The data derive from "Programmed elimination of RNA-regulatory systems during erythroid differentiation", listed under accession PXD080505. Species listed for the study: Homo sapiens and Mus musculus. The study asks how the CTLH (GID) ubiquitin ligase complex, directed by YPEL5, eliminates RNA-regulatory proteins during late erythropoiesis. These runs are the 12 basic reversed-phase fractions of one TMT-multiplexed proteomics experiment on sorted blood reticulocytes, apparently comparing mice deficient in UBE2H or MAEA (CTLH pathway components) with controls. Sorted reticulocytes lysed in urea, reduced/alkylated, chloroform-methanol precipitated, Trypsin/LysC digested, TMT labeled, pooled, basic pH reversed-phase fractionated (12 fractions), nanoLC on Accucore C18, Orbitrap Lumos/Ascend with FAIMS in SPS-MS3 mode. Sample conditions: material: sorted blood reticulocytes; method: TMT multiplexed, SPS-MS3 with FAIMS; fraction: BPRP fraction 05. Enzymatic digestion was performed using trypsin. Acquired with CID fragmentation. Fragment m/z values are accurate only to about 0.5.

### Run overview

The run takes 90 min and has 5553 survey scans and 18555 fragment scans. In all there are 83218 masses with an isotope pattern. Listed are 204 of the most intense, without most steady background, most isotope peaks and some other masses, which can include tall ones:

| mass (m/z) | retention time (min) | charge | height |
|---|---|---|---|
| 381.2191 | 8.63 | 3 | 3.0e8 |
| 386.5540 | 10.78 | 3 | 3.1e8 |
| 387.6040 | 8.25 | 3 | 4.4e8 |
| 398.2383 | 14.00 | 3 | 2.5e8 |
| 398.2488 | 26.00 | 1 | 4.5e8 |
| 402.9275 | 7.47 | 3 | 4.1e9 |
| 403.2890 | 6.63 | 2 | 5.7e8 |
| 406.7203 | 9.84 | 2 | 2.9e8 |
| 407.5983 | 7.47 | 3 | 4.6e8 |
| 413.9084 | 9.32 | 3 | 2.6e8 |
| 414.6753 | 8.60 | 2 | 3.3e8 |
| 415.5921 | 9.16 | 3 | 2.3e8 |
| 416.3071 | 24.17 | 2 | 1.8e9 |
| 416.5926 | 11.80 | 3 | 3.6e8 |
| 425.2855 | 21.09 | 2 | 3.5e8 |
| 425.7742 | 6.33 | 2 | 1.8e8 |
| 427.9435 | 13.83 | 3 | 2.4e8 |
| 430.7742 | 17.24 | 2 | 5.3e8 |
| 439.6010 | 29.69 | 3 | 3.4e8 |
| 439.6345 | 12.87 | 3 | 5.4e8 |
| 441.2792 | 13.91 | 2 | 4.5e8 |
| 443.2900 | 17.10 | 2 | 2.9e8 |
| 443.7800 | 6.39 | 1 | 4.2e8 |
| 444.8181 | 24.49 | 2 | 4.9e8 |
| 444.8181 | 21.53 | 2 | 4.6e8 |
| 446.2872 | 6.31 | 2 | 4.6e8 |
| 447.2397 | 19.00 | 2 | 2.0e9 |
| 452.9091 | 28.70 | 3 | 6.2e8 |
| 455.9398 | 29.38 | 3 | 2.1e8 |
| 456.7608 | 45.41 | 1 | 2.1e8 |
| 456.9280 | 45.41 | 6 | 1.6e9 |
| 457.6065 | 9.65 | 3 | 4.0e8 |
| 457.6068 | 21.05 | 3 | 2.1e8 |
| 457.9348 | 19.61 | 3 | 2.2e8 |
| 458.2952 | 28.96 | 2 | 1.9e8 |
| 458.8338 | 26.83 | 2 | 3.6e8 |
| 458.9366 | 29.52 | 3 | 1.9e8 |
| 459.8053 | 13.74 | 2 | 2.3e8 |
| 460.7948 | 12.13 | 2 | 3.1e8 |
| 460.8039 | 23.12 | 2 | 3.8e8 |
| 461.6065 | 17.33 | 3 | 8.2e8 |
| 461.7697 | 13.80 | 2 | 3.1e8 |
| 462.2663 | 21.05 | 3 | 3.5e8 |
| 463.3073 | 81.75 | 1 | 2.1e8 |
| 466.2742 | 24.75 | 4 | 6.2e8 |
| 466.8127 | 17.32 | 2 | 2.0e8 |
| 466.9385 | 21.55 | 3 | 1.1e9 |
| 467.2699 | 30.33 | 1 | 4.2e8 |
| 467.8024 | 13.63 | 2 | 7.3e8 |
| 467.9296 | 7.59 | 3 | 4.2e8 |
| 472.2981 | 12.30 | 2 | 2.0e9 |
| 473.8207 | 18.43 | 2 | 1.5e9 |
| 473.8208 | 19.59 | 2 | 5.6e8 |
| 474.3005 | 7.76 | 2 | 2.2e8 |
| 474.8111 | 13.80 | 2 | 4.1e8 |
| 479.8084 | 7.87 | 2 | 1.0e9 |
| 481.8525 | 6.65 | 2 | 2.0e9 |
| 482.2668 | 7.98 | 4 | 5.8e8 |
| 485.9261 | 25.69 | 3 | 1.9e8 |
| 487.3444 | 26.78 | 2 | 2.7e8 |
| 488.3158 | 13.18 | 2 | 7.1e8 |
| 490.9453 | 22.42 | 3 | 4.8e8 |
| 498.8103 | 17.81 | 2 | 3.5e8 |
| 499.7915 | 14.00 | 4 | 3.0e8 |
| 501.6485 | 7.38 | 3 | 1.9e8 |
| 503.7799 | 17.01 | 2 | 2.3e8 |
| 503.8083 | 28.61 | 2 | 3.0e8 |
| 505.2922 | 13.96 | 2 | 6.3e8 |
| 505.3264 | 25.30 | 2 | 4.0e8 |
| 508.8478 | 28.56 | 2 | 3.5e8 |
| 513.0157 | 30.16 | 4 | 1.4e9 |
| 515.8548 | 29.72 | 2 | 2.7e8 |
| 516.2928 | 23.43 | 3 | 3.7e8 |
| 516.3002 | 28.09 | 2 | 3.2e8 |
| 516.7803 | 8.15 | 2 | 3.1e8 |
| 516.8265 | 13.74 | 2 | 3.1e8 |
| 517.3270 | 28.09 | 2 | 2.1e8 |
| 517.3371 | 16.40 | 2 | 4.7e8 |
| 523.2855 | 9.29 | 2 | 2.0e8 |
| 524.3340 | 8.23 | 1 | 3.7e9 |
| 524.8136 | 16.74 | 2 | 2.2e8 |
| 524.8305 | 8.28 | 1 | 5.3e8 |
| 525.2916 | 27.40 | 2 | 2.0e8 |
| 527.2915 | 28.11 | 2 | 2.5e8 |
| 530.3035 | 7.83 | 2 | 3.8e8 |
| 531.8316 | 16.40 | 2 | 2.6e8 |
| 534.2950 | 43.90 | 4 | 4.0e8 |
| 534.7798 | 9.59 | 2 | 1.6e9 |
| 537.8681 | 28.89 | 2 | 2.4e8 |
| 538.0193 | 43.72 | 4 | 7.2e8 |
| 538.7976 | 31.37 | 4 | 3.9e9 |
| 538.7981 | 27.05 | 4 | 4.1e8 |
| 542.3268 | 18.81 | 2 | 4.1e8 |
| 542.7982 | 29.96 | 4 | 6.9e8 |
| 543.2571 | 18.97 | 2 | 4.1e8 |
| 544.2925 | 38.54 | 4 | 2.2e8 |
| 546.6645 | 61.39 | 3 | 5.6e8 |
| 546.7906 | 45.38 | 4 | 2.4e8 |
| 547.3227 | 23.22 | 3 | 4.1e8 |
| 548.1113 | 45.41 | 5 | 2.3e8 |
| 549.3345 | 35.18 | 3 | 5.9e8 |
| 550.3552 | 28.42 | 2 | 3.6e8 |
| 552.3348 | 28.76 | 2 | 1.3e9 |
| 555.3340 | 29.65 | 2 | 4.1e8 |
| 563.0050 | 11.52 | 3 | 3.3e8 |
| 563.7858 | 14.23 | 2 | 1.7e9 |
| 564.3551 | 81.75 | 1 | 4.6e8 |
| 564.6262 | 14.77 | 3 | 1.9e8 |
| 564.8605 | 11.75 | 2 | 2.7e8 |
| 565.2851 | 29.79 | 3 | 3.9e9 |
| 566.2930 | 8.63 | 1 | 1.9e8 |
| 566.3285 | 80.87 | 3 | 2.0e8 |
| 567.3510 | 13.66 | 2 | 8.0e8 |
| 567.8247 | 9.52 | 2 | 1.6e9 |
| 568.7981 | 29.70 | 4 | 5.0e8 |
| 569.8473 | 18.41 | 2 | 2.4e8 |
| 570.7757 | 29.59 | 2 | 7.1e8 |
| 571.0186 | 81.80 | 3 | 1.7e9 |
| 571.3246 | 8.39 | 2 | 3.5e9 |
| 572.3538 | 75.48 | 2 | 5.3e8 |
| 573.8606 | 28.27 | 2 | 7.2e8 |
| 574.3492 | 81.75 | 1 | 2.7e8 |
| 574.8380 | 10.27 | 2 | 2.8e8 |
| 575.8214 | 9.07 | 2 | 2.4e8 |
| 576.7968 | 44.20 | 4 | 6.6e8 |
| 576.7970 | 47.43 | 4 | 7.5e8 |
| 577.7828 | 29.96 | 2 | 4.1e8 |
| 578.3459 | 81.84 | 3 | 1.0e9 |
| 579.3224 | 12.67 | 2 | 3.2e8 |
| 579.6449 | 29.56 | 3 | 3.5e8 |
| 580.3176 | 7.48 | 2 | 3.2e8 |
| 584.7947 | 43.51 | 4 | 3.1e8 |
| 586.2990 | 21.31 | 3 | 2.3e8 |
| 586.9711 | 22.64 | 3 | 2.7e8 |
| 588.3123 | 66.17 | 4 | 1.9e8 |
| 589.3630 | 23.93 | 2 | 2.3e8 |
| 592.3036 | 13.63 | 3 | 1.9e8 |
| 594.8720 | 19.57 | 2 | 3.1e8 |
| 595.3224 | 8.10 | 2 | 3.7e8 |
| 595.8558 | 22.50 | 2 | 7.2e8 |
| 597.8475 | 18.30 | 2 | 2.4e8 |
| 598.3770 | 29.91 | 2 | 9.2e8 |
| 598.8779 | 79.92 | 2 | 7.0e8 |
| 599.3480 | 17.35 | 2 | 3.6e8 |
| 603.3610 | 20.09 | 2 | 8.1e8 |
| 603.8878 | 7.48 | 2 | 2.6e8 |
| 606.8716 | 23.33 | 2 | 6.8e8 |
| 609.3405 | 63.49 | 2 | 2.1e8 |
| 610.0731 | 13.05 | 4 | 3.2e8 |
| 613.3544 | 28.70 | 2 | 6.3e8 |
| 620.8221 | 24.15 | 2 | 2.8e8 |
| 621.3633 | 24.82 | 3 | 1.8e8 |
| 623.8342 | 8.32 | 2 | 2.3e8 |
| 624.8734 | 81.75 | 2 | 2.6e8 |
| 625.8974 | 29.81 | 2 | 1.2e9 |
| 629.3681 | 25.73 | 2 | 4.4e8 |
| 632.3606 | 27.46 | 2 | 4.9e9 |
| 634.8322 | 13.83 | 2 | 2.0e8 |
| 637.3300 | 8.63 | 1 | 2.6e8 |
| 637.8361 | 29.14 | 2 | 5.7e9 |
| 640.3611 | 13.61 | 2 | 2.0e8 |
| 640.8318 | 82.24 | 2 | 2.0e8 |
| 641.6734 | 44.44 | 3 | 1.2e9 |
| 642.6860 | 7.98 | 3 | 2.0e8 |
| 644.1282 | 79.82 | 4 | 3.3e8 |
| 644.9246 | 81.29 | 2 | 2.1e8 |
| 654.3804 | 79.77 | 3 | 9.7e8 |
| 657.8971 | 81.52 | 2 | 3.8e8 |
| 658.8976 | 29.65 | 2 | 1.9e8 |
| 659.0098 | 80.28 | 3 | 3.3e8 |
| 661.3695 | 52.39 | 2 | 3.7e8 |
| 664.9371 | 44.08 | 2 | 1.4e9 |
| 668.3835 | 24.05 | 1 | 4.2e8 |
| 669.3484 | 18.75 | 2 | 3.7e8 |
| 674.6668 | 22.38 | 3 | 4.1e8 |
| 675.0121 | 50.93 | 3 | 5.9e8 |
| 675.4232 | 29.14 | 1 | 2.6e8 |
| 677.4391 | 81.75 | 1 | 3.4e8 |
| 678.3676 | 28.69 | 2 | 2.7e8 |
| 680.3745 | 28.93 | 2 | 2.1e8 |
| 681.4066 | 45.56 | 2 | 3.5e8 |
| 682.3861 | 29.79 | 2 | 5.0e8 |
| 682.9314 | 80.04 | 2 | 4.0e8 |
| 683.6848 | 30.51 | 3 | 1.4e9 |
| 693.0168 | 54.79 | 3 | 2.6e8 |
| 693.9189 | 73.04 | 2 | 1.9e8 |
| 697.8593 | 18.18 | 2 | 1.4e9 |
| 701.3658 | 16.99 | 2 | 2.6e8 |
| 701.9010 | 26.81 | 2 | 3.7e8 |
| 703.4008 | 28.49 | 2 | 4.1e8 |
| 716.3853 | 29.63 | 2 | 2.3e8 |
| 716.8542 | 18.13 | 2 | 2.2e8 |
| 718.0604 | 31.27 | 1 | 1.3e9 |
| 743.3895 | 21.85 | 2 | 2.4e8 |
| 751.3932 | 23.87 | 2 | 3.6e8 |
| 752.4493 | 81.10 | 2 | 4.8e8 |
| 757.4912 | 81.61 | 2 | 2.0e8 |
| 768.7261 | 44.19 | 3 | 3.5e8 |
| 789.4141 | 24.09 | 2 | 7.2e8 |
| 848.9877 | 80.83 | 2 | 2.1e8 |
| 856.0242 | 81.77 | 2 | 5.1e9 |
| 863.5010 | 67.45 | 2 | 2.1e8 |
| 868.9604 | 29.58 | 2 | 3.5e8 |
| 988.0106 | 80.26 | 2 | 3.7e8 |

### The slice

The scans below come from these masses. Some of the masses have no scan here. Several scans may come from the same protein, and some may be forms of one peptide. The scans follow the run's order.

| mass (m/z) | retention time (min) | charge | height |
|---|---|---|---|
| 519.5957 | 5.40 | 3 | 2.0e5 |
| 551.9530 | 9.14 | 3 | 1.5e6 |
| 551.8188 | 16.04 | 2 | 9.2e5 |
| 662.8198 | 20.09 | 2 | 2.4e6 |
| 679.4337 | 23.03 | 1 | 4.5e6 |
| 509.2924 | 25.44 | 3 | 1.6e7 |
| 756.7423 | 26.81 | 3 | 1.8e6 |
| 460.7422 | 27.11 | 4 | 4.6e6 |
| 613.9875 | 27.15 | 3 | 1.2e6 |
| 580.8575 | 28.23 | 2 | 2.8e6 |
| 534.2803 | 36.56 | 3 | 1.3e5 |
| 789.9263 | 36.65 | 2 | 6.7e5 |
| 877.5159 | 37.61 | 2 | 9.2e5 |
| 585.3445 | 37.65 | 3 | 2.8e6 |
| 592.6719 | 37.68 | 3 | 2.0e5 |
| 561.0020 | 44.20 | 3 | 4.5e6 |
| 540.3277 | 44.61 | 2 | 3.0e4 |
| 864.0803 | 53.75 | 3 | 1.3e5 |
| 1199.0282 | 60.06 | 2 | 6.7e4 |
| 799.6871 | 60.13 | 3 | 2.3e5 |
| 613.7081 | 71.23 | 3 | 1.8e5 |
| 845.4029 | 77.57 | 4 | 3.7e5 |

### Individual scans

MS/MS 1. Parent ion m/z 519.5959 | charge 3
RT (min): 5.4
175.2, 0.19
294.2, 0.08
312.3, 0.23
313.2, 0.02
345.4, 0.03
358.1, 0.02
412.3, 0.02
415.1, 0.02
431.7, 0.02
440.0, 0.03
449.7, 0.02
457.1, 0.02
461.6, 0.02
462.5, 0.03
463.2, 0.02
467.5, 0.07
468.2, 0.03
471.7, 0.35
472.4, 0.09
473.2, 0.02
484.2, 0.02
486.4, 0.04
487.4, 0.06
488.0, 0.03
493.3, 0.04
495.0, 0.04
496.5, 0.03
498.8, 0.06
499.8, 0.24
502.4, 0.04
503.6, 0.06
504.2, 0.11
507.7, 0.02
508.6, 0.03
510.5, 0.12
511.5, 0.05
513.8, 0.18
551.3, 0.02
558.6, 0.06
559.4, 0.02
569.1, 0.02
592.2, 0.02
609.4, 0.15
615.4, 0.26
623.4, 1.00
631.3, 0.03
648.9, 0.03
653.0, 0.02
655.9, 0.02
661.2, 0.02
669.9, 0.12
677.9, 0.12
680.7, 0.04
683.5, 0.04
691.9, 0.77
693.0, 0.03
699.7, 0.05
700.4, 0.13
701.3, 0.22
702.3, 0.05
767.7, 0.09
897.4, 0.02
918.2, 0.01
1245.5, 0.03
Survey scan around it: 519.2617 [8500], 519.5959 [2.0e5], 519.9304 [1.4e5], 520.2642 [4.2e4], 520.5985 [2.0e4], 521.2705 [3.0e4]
Best match: no peptide assigned

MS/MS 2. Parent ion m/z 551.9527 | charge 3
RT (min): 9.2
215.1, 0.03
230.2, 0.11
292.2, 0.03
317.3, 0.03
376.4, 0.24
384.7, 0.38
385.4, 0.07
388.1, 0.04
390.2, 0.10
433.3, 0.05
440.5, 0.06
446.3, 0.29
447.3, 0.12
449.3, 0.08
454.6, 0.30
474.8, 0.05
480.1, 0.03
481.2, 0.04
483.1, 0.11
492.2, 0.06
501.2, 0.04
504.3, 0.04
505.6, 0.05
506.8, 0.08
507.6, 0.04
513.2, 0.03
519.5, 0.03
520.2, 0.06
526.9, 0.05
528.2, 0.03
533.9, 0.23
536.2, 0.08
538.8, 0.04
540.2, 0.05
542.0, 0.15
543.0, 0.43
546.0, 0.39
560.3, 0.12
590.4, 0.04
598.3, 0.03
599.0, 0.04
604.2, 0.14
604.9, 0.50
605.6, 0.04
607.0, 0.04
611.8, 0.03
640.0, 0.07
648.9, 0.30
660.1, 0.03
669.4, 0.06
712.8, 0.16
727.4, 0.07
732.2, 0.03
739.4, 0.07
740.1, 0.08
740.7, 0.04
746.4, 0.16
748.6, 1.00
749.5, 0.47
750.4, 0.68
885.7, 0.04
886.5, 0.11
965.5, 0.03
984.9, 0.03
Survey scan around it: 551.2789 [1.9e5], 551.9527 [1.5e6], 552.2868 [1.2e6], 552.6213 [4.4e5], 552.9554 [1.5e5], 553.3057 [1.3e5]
Best match: (+229.16)-SEHSSEGELAK(+229.16) + a sodium ion in place of a proton (+21.982 Da) (site open) (confidence 90%)
Explained peaks:
b1 317.3
y1 376.4
b2 446.3
y6++ 449.3
b6++ 454.6
b7++ 483.1
y8++ 536.2
prec-H2O+++ 546.0
y3 560.3
b9++ 604.2
y9++ 604.9
b10++ 640.0
y10++ 669.4
b5-H2O 739.4
y5 746.4
b7 965.5

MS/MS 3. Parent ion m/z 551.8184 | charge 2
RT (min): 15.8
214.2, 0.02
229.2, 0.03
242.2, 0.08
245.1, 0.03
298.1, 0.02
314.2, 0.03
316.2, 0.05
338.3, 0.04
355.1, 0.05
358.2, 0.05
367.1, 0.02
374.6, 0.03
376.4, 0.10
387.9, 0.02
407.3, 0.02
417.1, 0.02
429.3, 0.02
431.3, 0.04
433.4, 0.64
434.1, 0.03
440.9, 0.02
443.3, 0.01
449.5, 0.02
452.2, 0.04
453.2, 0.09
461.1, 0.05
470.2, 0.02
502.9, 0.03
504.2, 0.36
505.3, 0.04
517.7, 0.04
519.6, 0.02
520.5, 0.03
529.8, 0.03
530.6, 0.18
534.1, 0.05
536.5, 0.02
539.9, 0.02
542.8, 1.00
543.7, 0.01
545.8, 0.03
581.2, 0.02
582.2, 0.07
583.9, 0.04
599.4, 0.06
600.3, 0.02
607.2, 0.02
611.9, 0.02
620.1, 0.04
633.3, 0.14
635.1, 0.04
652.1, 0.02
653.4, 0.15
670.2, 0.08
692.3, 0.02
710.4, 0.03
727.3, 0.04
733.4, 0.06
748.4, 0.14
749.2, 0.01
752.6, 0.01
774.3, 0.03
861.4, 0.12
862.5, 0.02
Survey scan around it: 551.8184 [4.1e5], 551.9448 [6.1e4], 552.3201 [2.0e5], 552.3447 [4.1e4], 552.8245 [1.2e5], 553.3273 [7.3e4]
Best match: QILDEAGK(+229.16) (confidence 99%)
Explained peaks:
a2 214.2
b2 242.2
b3-NH3 338.3
b3 355.1
y1-H2O 358.2
y1 376.4
y2 433.4
b4-H2O 452.2
b4-NH3 453.2
y3 504.2
y3 iso1 505.3
prec-H2O++ 542.8
b5-H2O 581.2
b5-NH3 582.2
b5 599.4
b5 iso1 600.3
y4 633.3
b6-NH3 653.4
b7-NH3 710.4
b7 727.3
y5 748.4
y5 iso1 749.2
y6 861.4
y6 iso1 862.5

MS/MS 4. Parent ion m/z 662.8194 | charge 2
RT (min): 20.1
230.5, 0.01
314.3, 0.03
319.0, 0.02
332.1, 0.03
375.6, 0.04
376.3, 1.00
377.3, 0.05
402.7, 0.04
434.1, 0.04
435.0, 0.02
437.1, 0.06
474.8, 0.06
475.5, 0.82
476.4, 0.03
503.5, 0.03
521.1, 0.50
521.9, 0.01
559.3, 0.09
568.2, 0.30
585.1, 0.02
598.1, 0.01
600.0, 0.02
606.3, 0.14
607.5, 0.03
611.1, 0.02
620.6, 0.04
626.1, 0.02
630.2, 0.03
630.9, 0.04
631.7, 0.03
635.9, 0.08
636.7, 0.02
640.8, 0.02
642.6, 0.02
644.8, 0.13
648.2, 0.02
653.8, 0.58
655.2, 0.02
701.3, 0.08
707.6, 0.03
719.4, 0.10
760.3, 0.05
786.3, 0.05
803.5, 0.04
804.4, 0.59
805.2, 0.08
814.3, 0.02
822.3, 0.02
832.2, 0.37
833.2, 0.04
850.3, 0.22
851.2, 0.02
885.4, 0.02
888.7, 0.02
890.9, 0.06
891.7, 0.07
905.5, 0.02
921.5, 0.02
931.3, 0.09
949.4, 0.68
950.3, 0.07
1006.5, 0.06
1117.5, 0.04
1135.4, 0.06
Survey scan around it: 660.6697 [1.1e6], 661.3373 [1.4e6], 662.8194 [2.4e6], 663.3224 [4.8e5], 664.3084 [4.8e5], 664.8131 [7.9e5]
Best match: (+42.01)-M(+15.99)EDSPTMVK(+229.16) (confidence 99%)
Explained peaks:
b2 319.0
y1 376.3
y1 iso1 377.3
y5++ 402.7
b3 434.1
y2 475.5
y2 iso1 476.4
b4 521.1
y8-H2O++ 559.3
y8++ 568.2
y3 606.3
y3 iso1 607.5
prec-H2O++ 653.8
b6-H2O 701.3
y4 707.6
b6 719.4
y5 804.4
y5 iso1 805.2
b7-H2O 832.2
b7-H2O iso1 833.2
b7 850.3
b7 iso1 851.2
b8-H2O 931.3
b8 949.4
b8 iso1 950.3
y7 1006.5
y8-H2O 1117.5

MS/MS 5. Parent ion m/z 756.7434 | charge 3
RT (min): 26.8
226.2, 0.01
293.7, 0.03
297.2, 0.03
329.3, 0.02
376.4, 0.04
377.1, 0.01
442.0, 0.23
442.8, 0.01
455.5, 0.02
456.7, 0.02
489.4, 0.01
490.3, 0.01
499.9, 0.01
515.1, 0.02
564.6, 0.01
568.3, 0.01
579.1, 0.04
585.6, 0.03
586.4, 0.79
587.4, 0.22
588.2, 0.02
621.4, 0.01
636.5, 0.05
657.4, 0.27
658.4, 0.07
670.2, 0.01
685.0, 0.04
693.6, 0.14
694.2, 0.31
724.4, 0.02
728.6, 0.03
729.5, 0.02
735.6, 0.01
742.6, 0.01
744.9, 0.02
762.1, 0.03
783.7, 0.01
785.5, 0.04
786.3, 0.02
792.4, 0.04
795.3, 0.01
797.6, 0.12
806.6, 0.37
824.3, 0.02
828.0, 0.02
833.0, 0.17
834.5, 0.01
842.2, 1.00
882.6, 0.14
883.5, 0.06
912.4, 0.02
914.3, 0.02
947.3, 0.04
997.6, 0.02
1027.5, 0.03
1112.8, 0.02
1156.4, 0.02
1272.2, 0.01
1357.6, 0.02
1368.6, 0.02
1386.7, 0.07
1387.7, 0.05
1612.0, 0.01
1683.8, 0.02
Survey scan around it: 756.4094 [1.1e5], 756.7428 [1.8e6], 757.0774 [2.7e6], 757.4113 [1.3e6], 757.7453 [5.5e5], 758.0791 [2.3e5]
Best match: K(+229.16)PDQTLDEDDPGAAPLK(+229.16) (confidence 90%) or (+229.16)-KPDQTLDEDDPGAAPLK(+229.16) (confidence 5%)
Explained peaks (first sequence):
y3++ 293.7
y1 376.4
y7++ 442.0
b2 455.5
b8++ 579.1
y3 586.4
y3 iso1 587.4
b9++ 636.5
y4 657.4
y4 iso1 658.4
b10-H2O++ 685.0
b10++ 694.2
y5 728.6
b12-H2O++ 762.1
y6 785.5
y6 iso1 786.3
b13-H2O++ 797.6
b13++ 806.6
b14-H2O++ 833.0
b14++ 842.2
y7 882.6
y7 iso1 883.5
y8 997.6
b7 1027.5
y9 1112.8
b10 1386.7
b10 iso1 1387.7

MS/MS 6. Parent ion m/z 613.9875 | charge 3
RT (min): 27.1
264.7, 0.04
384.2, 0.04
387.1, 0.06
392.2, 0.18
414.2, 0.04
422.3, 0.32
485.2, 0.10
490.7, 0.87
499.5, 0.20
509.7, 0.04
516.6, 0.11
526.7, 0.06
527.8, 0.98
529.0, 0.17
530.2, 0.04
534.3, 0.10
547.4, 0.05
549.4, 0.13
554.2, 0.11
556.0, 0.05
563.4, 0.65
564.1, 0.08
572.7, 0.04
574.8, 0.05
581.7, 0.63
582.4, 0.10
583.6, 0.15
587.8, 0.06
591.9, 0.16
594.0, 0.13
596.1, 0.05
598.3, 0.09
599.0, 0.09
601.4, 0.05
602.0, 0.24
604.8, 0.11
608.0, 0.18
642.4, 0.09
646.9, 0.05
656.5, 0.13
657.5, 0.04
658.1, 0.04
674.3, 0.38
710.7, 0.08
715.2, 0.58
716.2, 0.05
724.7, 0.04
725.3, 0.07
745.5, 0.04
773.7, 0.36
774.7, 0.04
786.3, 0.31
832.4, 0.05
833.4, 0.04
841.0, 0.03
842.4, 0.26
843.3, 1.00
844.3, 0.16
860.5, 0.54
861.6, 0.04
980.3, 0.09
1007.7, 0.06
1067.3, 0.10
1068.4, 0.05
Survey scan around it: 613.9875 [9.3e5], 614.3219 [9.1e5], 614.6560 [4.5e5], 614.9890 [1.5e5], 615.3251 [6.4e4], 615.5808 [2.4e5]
Best match: (+229.16)-ALIFVSHGAGEHC(+57.02)GR (confidence 99%)
Explained peaks:
y3 392.2
b2 414.2
y8++ 422.3
y9++ 490.7
b7++ 499.5
b8++ 527.8
y10++ 534.3
b9++ 563.4
y11++ 583.6
b10++ 591.9
prec-H2O+++ 608.0
b11++ or b4-H2O 656.5
y5 658.1
b4 674.3
y6 715.2
y6 iso1 716.2
y7 786.3
b6-H2O 842.4
y8 843.3
y8 iso1 844.3
b6 860.5
b6 iso1 861.6
y9 980.3
y10 1067.3
y10 iso1 1068.4

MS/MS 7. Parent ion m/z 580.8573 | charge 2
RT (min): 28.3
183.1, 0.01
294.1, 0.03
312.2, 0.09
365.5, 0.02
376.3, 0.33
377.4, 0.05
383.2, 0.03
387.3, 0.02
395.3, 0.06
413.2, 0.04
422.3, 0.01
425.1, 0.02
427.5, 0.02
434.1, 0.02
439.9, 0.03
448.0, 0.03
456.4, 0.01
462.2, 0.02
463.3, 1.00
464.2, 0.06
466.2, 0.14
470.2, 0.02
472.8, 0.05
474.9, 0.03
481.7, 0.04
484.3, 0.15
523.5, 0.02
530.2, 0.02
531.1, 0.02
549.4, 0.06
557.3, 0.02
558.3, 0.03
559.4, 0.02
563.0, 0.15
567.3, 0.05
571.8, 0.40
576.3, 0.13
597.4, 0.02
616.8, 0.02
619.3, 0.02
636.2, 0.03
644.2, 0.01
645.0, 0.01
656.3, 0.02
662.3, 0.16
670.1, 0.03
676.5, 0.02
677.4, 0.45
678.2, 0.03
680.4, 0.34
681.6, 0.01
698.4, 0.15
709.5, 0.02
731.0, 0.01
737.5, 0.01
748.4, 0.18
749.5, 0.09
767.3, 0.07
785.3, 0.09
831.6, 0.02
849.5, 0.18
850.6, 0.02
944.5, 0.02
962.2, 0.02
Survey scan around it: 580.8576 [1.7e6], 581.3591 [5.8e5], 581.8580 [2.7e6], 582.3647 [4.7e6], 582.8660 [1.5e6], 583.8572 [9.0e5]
Best match: TPLTATLSK(+229.16) (confidence 99%)
Explained peaks:
b3-H2O 294.1
b3 312.2
y1 376.3
y1 iso1 377.4
b4-H2O 395.3
b4 413.2
y2 463.3
y2 iso1 464.2
b5-H2O 466.2
y7++ 481.7
b5 484.3
b6-H2O 567.3
prec-H2O++ 571.8
y3 576.3
y4 677.4
b7-H2O 680.4
b7-H2O iso1 681.6
b7 698.4
y5 748.4
y5 iso1 749.5
b8 785.3
y6 849.5
y6 iso1 850.6
y7-H2O 944.5

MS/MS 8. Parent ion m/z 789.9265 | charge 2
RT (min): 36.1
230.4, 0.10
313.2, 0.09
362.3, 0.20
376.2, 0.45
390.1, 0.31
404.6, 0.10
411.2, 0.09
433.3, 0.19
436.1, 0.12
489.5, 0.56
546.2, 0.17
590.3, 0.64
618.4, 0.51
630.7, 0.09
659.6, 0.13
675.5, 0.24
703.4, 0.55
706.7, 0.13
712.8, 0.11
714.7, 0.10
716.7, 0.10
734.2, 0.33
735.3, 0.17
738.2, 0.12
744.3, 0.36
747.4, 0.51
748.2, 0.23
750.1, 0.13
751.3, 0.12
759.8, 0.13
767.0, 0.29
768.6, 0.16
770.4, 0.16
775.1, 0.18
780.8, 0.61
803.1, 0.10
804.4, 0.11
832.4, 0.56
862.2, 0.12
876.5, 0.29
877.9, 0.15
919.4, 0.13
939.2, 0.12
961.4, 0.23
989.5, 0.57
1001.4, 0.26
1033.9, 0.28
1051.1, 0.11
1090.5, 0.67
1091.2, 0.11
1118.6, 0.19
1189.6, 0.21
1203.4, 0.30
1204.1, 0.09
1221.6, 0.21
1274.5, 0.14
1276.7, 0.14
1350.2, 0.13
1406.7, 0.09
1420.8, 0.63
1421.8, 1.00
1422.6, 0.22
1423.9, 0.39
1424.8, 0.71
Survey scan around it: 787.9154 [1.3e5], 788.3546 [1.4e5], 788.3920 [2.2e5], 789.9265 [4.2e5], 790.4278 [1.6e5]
Best match: (+229.16)-C(+57.02)AELEEELK(+229.16) (confidence 99%)
Explained peaks:
a1 362.3
y1 376.2
b1 390.1
a2 433.3
y2 489.5
b3 590.3
y3 618.4
b4 703.4
y4 747.4
y4 iso1 748.2
prec-H2O++ 780.8
a5 804.4
b5 832.4
y5 876.5
b6 961.4
y6 989.5
b7 1090.5
y7 1118.6
y8 1189.6
b8 1203.4

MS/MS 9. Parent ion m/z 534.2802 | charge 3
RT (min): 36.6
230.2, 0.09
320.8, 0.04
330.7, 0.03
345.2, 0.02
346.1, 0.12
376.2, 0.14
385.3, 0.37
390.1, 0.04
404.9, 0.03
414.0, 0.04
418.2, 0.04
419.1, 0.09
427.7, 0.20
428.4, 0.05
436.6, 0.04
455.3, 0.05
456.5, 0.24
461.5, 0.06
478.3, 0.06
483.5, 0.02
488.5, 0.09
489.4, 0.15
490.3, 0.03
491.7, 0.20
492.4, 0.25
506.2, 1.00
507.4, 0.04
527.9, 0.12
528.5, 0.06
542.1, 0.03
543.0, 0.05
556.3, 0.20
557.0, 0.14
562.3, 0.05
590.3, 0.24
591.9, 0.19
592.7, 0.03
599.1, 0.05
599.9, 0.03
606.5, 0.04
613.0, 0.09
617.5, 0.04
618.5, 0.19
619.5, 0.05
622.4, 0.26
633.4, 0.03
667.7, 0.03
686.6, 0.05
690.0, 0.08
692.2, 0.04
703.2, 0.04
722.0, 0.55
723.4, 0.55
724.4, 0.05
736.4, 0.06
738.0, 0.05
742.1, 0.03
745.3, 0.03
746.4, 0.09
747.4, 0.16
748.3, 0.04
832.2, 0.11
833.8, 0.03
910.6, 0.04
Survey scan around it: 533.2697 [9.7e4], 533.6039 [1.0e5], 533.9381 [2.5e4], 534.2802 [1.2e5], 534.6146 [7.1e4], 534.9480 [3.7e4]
Relative to scan 8, the neutral mass is about 21.98 Da heavier. Recurring here: that scan's b1, b3, y1, y2, y3 and y4.
Best match: (+229.16)-C(+57.02)AELEEELK(+229.16) + a sodium ion in place of a proton (+21.982 Da) (site open) (confidence 90%)
Explained peaks:
y1 376.2
b1 390.1
b5++ 427.7
y2 489.4
y2 iso1 490.3
b6++ 492.4
y6++ 506.2
b7++ 557.0
b3 590.3
y8++ 606.5
y3 618.5
y3 iso1 619.5
y4 747.4
y4 iso1 748.3

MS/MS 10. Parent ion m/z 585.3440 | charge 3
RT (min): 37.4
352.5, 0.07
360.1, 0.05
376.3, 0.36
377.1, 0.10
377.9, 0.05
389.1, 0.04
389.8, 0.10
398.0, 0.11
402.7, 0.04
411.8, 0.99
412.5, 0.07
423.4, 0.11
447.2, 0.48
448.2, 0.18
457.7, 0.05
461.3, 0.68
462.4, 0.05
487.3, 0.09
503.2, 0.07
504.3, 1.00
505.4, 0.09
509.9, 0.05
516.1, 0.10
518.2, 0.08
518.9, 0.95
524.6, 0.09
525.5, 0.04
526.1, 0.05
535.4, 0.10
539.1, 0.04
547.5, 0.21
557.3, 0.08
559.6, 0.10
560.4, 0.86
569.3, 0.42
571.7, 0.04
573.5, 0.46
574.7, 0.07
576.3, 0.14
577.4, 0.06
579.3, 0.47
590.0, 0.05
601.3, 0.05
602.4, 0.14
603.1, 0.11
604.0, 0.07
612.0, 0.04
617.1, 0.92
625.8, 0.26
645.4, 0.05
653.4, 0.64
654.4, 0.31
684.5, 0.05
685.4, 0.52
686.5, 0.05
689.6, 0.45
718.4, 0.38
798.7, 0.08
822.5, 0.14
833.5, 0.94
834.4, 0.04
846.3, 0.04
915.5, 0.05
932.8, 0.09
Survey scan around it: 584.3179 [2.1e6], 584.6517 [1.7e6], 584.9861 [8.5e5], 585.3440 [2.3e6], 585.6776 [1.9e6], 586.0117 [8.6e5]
Best match: (+229.16)-DVLQHVDTIQK(+229.16) (confidence 99%)
Explained peaks:
y1 376.3
b5++ 411.8
b6++ 461.3
y2-NH3 487.3
y2 504.3
y2 iso1 505.4
b7++ 518.9
y7++ 535.4
b3 557.3
b8-H2O++ 560.4
b8++ 569.3
prec-H2O+++ 579.3
b9++ 625.8
b4 685.4
b4 iso1 686.5
y4 718.4
b5 822.5
y5 833.5
y5 iso1 834.4

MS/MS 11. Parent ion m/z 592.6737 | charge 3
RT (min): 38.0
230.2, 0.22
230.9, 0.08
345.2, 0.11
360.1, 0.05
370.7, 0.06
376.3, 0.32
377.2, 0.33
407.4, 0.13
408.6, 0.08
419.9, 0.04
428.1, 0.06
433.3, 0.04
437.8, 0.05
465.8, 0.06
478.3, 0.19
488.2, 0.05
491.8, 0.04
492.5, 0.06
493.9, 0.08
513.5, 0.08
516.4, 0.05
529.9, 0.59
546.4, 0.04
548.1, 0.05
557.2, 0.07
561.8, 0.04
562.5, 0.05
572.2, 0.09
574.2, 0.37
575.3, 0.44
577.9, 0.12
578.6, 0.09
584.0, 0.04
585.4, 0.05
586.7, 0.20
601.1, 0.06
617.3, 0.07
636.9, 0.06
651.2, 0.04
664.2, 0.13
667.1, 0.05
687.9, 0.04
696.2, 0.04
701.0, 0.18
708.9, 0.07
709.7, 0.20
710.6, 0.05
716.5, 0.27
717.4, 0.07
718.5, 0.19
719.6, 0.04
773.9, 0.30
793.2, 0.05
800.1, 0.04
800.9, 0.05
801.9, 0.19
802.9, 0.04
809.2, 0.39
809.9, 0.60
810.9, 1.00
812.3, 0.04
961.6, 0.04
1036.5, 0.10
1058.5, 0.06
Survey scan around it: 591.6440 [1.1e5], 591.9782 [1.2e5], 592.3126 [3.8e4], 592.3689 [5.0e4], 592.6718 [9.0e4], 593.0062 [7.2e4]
Relative to scan 10, the neutral mass is about 21.99 Da heavier. Recurring here: that scan's y1 and y4. Shifted by that mass, divided by the ion's charge: scan 10's b7++ to 529.9, b9++ to 636.9, y7++ to 546.4.
Best match: (+229.16)-DVLQHVDTIQK(+229.16), carrying a sodium ion in place of a proton (+21.982 Da) at an undetermined site (confidence 90%)
Explained peaks:
b1 345.2
y1 376.3
y8+++ 407.4
y10+++ or y6++ 478.3
b7++ 529.9
y7++ 546.4
prec-H2O+++ 586.7
b9++ 636.9
y9++ 667.1
b10++ 701.0
y10++ 716.5
y4 718.5
y4 iso1 719.6
b7 1058.5

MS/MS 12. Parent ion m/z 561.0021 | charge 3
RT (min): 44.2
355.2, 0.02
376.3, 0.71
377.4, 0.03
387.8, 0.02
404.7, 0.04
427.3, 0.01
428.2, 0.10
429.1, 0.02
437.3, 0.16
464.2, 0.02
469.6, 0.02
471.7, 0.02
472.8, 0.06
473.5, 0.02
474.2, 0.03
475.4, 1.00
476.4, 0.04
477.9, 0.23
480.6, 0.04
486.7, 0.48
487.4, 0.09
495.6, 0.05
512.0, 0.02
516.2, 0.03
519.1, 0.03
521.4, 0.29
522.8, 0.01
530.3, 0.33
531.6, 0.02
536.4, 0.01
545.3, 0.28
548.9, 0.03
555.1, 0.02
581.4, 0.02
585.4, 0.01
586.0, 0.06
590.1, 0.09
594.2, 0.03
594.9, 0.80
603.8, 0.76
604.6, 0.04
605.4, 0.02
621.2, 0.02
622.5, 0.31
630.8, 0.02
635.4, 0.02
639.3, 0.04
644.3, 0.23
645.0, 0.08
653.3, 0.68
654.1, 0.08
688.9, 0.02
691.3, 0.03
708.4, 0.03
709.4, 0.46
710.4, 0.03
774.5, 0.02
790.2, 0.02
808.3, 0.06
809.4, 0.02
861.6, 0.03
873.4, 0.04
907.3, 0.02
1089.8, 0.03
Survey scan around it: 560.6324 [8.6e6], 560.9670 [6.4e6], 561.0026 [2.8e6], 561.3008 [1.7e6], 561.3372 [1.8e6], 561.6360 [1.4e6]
Best match: SK(+229.16)AEEVVSFVK(+229.16) (confidence 99%)
Explained peaks:
y4++ 355.2
y1 376.3
y1 iso1 377.4
y5++ 404.7
b2-NH3 or b6-H2O++ 428.2
b6++ 437.3
y2 475.4
y2 iso1 476.4
b7-H2O++ 477.9
b7++ 486.7
b3 516.2
b8-H2O++ 521.4
b8++ 530.3
b9-H2O++ 594.9
b9++ 603.8
y3 622.5
b10-H2O++ 644.3
b10++ 653.3
y4-H2O 691.3
y4 709.4
y4 iso1 710.4
b5 774.5
b6 873.4

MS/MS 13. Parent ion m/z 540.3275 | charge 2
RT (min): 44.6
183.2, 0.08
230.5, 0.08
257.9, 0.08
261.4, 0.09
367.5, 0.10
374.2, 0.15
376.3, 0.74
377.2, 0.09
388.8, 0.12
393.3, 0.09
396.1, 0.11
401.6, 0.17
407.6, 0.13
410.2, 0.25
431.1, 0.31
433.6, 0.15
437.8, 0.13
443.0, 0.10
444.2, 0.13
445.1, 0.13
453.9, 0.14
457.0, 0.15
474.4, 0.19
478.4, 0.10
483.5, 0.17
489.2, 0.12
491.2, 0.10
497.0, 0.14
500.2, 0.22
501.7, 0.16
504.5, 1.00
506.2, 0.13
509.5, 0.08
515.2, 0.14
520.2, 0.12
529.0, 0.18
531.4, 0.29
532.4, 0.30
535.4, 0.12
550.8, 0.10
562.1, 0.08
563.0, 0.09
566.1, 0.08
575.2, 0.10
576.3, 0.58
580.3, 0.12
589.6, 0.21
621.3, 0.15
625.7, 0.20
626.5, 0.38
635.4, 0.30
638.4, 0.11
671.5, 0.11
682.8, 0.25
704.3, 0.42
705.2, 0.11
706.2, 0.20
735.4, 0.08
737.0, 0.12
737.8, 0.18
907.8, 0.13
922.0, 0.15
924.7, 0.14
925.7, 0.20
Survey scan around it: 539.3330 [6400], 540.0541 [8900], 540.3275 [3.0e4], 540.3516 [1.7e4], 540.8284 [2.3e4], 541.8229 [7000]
Best match: LFLAMQK(+229.16) (confidence 99%)
Explained peaks:
b3 374.2
y1 376.3
y1 iso1 377.2
y5++ 410.2
y2 504.5
prec-H2O++ 531.4
b5 576.3
y3 635.4
b6 704.3
b6 iso1 705.2

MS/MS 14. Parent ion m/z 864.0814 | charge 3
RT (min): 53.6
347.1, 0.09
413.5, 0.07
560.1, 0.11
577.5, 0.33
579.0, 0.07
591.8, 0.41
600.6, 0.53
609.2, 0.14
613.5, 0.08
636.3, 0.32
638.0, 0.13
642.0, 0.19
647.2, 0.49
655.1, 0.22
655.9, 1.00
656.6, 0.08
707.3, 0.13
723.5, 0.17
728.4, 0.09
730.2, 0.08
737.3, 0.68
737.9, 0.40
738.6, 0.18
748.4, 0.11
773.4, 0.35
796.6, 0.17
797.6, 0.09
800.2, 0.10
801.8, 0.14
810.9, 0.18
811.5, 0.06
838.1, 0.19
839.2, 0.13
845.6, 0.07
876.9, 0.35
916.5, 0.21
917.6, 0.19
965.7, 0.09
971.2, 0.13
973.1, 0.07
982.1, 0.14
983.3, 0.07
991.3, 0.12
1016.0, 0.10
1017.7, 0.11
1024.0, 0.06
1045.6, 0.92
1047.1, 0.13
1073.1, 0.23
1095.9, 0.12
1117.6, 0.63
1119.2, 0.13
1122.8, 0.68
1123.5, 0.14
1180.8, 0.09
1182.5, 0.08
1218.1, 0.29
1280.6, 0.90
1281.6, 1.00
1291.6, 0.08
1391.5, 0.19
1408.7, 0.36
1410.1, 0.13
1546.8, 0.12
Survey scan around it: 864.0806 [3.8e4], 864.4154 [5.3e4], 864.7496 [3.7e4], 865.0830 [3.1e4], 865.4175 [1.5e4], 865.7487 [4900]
Best match: (+229.16)-GLC(+57.02)TSPAEHQYFMTEYVATR (confidence 99%)
Explained peaks:
y3 347.1
b3 560.1
b9++ 591.8
y5 or y15-H2O+++ 609.2
b10++ 655.9
b11-H2O++ 728.4
b11++ 737.3
y6 738.6
b5 748.4
y12++ 773.4
b12-H2O++ 801.8
b12++ 810.9
y13++ 838.1
b6 845.6
b13++ 876.9
b7 916.5
y16++ 965.7
b15++ 991.3
y17++ 1016.0
b8 1045.6
b16++ 1073.1
y18++ 1095.9
y9 1117.6
b17++ 1122.8
b9 1182.5
y10 1280.6
y11 1408.7

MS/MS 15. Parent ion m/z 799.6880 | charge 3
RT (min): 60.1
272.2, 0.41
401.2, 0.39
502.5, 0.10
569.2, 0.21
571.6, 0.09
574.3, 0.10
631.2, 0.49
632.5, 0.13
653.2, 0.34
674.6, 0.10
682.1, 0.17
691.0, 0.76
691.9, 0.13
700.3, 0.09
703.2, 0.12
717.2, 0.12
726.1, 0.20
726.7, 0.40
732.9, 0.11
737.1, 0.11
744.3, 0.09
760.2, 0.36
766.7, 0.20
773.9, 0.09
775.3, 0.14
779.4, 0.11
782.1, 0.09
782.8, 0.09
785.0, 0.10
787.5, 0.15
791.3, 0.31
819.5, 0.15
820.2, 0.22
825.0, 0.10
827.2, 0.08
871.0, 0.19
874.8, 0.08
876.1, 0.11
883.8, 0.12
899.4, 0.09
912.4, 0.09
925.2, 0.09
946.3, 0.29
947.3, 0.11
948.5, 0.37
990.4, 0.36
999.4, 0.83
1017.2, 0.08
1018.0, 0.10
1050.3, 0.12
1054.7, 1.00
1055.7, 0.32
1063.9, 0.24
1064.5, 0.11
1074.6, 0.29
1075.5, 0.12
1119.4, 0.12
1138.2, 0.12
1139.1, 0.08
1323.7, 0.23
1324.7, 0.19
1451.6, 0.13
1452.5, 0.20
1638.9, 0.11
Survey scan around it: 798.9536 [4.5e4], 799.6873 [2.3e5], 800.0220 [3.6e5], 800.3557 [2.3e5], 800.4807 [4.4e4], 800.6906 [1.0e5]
Best match: (+229.16)-TSSWEDDSWGAWEETEPR (confidence 99%)
Explained peaks:
y2 272.2
y3 401.2
y5 631.2
b9-H2O++ 653.2
y11++ 674.6
b10++ 691.0
b11-H2O++ 717.2
b11++ 726.7
y6 760.2
b12++ 819.5
b5 820.2
b13-H2O++ 874.8
b13++ 883.8
y7 946.3
y7 iso1 947.3
b14++ 948.5
y16++ 990.4
y8 1017.2
b7 1050.3
b16-H2O++ 1054.7
b16++ 1063.9
y9 1074.6
y9 iso1 1075.5
b8-H2O 1119.4
b11 1451.6

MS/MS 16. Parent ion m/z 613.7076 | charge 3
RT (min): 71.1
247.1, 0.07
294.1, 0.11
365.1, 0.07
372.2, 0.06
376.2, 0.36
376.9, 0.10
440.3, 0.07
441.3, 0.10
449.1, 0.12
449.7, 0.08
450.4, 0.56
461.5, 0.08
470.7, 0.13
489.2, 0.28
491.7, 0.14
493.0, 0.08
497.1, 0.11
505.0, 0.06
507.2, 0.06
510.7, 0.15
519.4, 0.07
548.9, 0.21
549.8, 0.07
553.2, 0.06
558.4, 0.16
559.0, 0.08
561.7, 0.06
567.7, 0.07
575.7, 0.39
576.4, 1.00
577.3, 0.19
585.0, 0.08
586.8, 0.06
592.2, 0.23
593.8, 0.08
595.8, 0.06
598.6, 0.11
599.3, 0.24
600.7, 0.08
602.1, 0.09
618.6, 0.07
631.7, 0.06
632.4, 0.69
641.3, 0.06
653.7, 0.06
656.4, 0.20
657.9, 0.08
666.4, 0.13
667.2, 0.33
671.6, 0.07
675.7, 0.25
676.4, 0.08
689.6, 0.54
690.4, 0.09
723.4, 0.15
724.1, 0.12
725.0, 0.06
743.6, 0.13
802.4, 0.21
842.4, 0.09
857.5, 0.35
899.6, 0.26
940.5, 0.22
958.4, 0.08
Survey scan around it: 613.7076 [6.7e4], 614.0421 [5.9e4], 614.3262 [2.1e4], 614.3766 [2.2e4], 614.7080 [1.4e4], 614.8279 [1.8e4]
Best match: (+229.16)-ALNQSNT(-18.01)PLLSLK(+229.16) (confidence 90%)
Explained peaks:
y1 376.2
y6++ 450.4
b7++ 470.7
y2 489.2
y7++ 491.7
b8++ 519.4
y8++ 548.9
y3-H2O 558.4
b9++ 575.7
y3 576.4
y3 iso1 577.3
y9++ 592.2
b10++ 632.4
b4 or y10++ 656.4
b11-H2O++ 667.2
y4 689.6
y4 iso1 690.4
y5 802.4
b6 857.5
y6 899.6
b7 940.5

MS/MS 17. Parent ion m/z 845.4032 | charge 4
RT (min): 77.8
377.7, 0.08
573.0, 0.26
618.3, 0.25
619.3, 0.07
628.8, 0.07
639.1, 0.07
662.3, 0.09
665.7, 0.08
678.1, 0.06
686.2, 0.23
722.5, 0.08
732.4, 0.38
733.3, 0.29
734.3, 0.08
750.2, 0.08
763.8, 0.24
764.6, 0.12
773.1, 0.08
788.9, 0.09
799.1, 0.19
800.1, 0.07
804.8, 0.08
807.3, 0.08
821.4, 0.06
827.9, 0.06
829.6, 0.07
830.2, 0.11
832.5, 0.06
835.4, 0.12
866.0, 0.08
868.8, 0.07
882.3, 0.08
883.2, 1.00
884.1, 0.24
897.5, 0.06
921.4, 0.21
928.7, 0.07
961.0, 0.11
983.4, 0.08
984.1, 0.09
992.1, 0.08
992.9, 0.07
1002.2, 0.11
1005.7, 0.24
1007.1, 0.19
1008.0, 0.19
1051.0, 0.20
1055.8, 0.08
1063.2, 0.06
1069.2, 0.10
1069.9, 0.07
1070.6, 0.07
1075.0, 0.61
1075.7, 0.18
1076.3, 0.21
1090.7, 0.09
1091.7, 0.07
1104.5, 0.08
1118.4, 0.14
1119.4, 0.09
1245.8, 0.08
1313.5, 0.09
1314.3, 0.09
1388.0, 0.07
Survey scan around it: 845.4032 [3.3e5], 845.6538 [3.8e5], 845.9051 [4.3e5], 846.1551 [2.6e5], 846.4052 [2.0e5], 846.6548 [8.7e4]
Best match: (+229.16)-MAADDVEEYMIERPEPEFQDLNEK(+229.16) plus a sodium ion in place of a proton (+21.982 Da), site not determined (confidence 90%)
Explained peaks:
y7++ 573.0
b4 618.3
y14+++ 665.7
y9++ 686.2
y4 732.4
y10++ 750.2
y16+++ 763.8
y11++ 799.1
b12-H2O++ 804.8
b6 832.5
y19+++ or b13-H2O++ 883.2
y20+++ 921.4
y22+++ 983.4
y23+++ 1007.1
b8 1090.7
b8 iso1 1091.7
b17++ 1118.4

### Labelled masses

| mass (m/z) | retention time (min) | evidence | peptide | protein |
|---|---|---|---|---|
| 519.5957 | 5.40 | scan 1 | unassigned | - |
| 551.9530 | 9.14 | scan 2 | (+229.16)-SEHSSEGELAK(+229.16) with a sodium ion in place of a proton (+21.982 Da) (unlocalised) | Bsg |
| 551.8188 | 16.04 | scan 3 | QILDEAGK(+229.16) | Vcl |
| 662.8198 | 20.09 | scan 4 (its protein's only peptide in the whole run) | (+42.01)-M(+15.99)EDSPTMVK(+229.16) | Slc14a1 (rests on one peptide) |
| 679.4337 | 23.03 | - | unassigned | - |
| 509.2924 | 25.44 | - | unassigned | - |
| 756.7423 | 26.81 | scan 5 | K(+229.16)PDQTLDEDDPGAAPLK(+229.16) (site uncertain) | Bsg |
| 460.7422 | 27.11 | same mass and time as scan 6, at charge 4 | (+229.16)-ALIFVSHGAGEHC(+57.02)GR | Mgll |
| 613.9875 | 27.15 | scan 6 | (+229.16)-ALIFVSHGAGEHC(+57.02)GR | Mgll |
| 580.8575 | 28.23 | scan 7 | TPLTATLSK(+229.16) | IGHA1 |
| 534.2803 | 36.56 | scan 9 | (+229.16)-C(+57.02)AELEEELK(+229.16) and a sodium ion in place of a proton (+21.982 Da), position not fixed by the fragments | Tpm1 |
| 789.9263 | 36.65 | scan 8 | (+229.16)-C(+57.02)AELEEELK(+229.16) | Tpm1 |
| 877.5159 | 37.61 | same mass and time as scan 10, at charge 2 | (+229.16)-DVLQHVDTIQK(+229.16) | Mgll |
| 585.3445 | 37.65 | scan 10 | (+229.16)-DVLQHVDTIQK(+229.16) | Mgll |
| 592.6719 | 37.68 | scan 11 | (+229.16)-DVLQHVDTIQK(+229.16) and a sodium ion in place of a proton (+21.982 Da), position not fixed by the fragments | Mgll |
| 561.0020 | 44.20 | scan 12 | SK(+229.16)AEEVVSFVK(+229.16) | Fundc2 |
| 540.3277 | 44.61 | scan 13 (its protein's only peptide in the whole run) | LFLAMQK(+229.16) | Sphk1 (rests on one peptide) |
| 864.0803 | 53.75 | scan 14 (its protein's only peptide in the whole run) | (+229.16)-GLC(+57.02)TSPAEHQYFMTEYVATR | Mapk7 (rests on one peptide) |
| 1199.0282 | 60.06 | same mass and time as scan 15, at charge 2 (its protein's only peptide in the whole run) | (+229.16)-TSSWEDDSWGAWEETEPR | Rab3gap2 (rests on one peptide) |
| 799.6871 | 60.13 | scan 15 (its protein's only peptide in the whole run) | (+229.16)-TSSWEDDSWGAWEETEPR | Rab3gap2 (rests on one peptide) |
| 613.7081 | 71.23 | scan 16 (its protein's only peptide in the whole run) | (+229.16)-ALNQSNT(-18.01)PLLSLK(+229.16) | Tpcn1 (rests on one peptide) |
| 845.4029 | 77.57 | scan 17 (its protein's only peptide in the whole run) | (+229.16)-MAADDVEEYMIERPEPEFQDLNEK(+229.16) + a sodium ion in place of a proton (+21.982 Da) (site open) | Pdcd10 (rests on one peptide) |

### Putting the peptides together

- Scans 2 and 5: 2 peptides of Basigin (Bsg, P18572). These scans cover residues 229-239 and 354-370 of its 389 residues.
- Scans 6, 10 and 11: 2 peptides of Monoglyceride lipase (Mgll, O35678). These scans cover residues 43-57 and 99-109 of its 303 residues.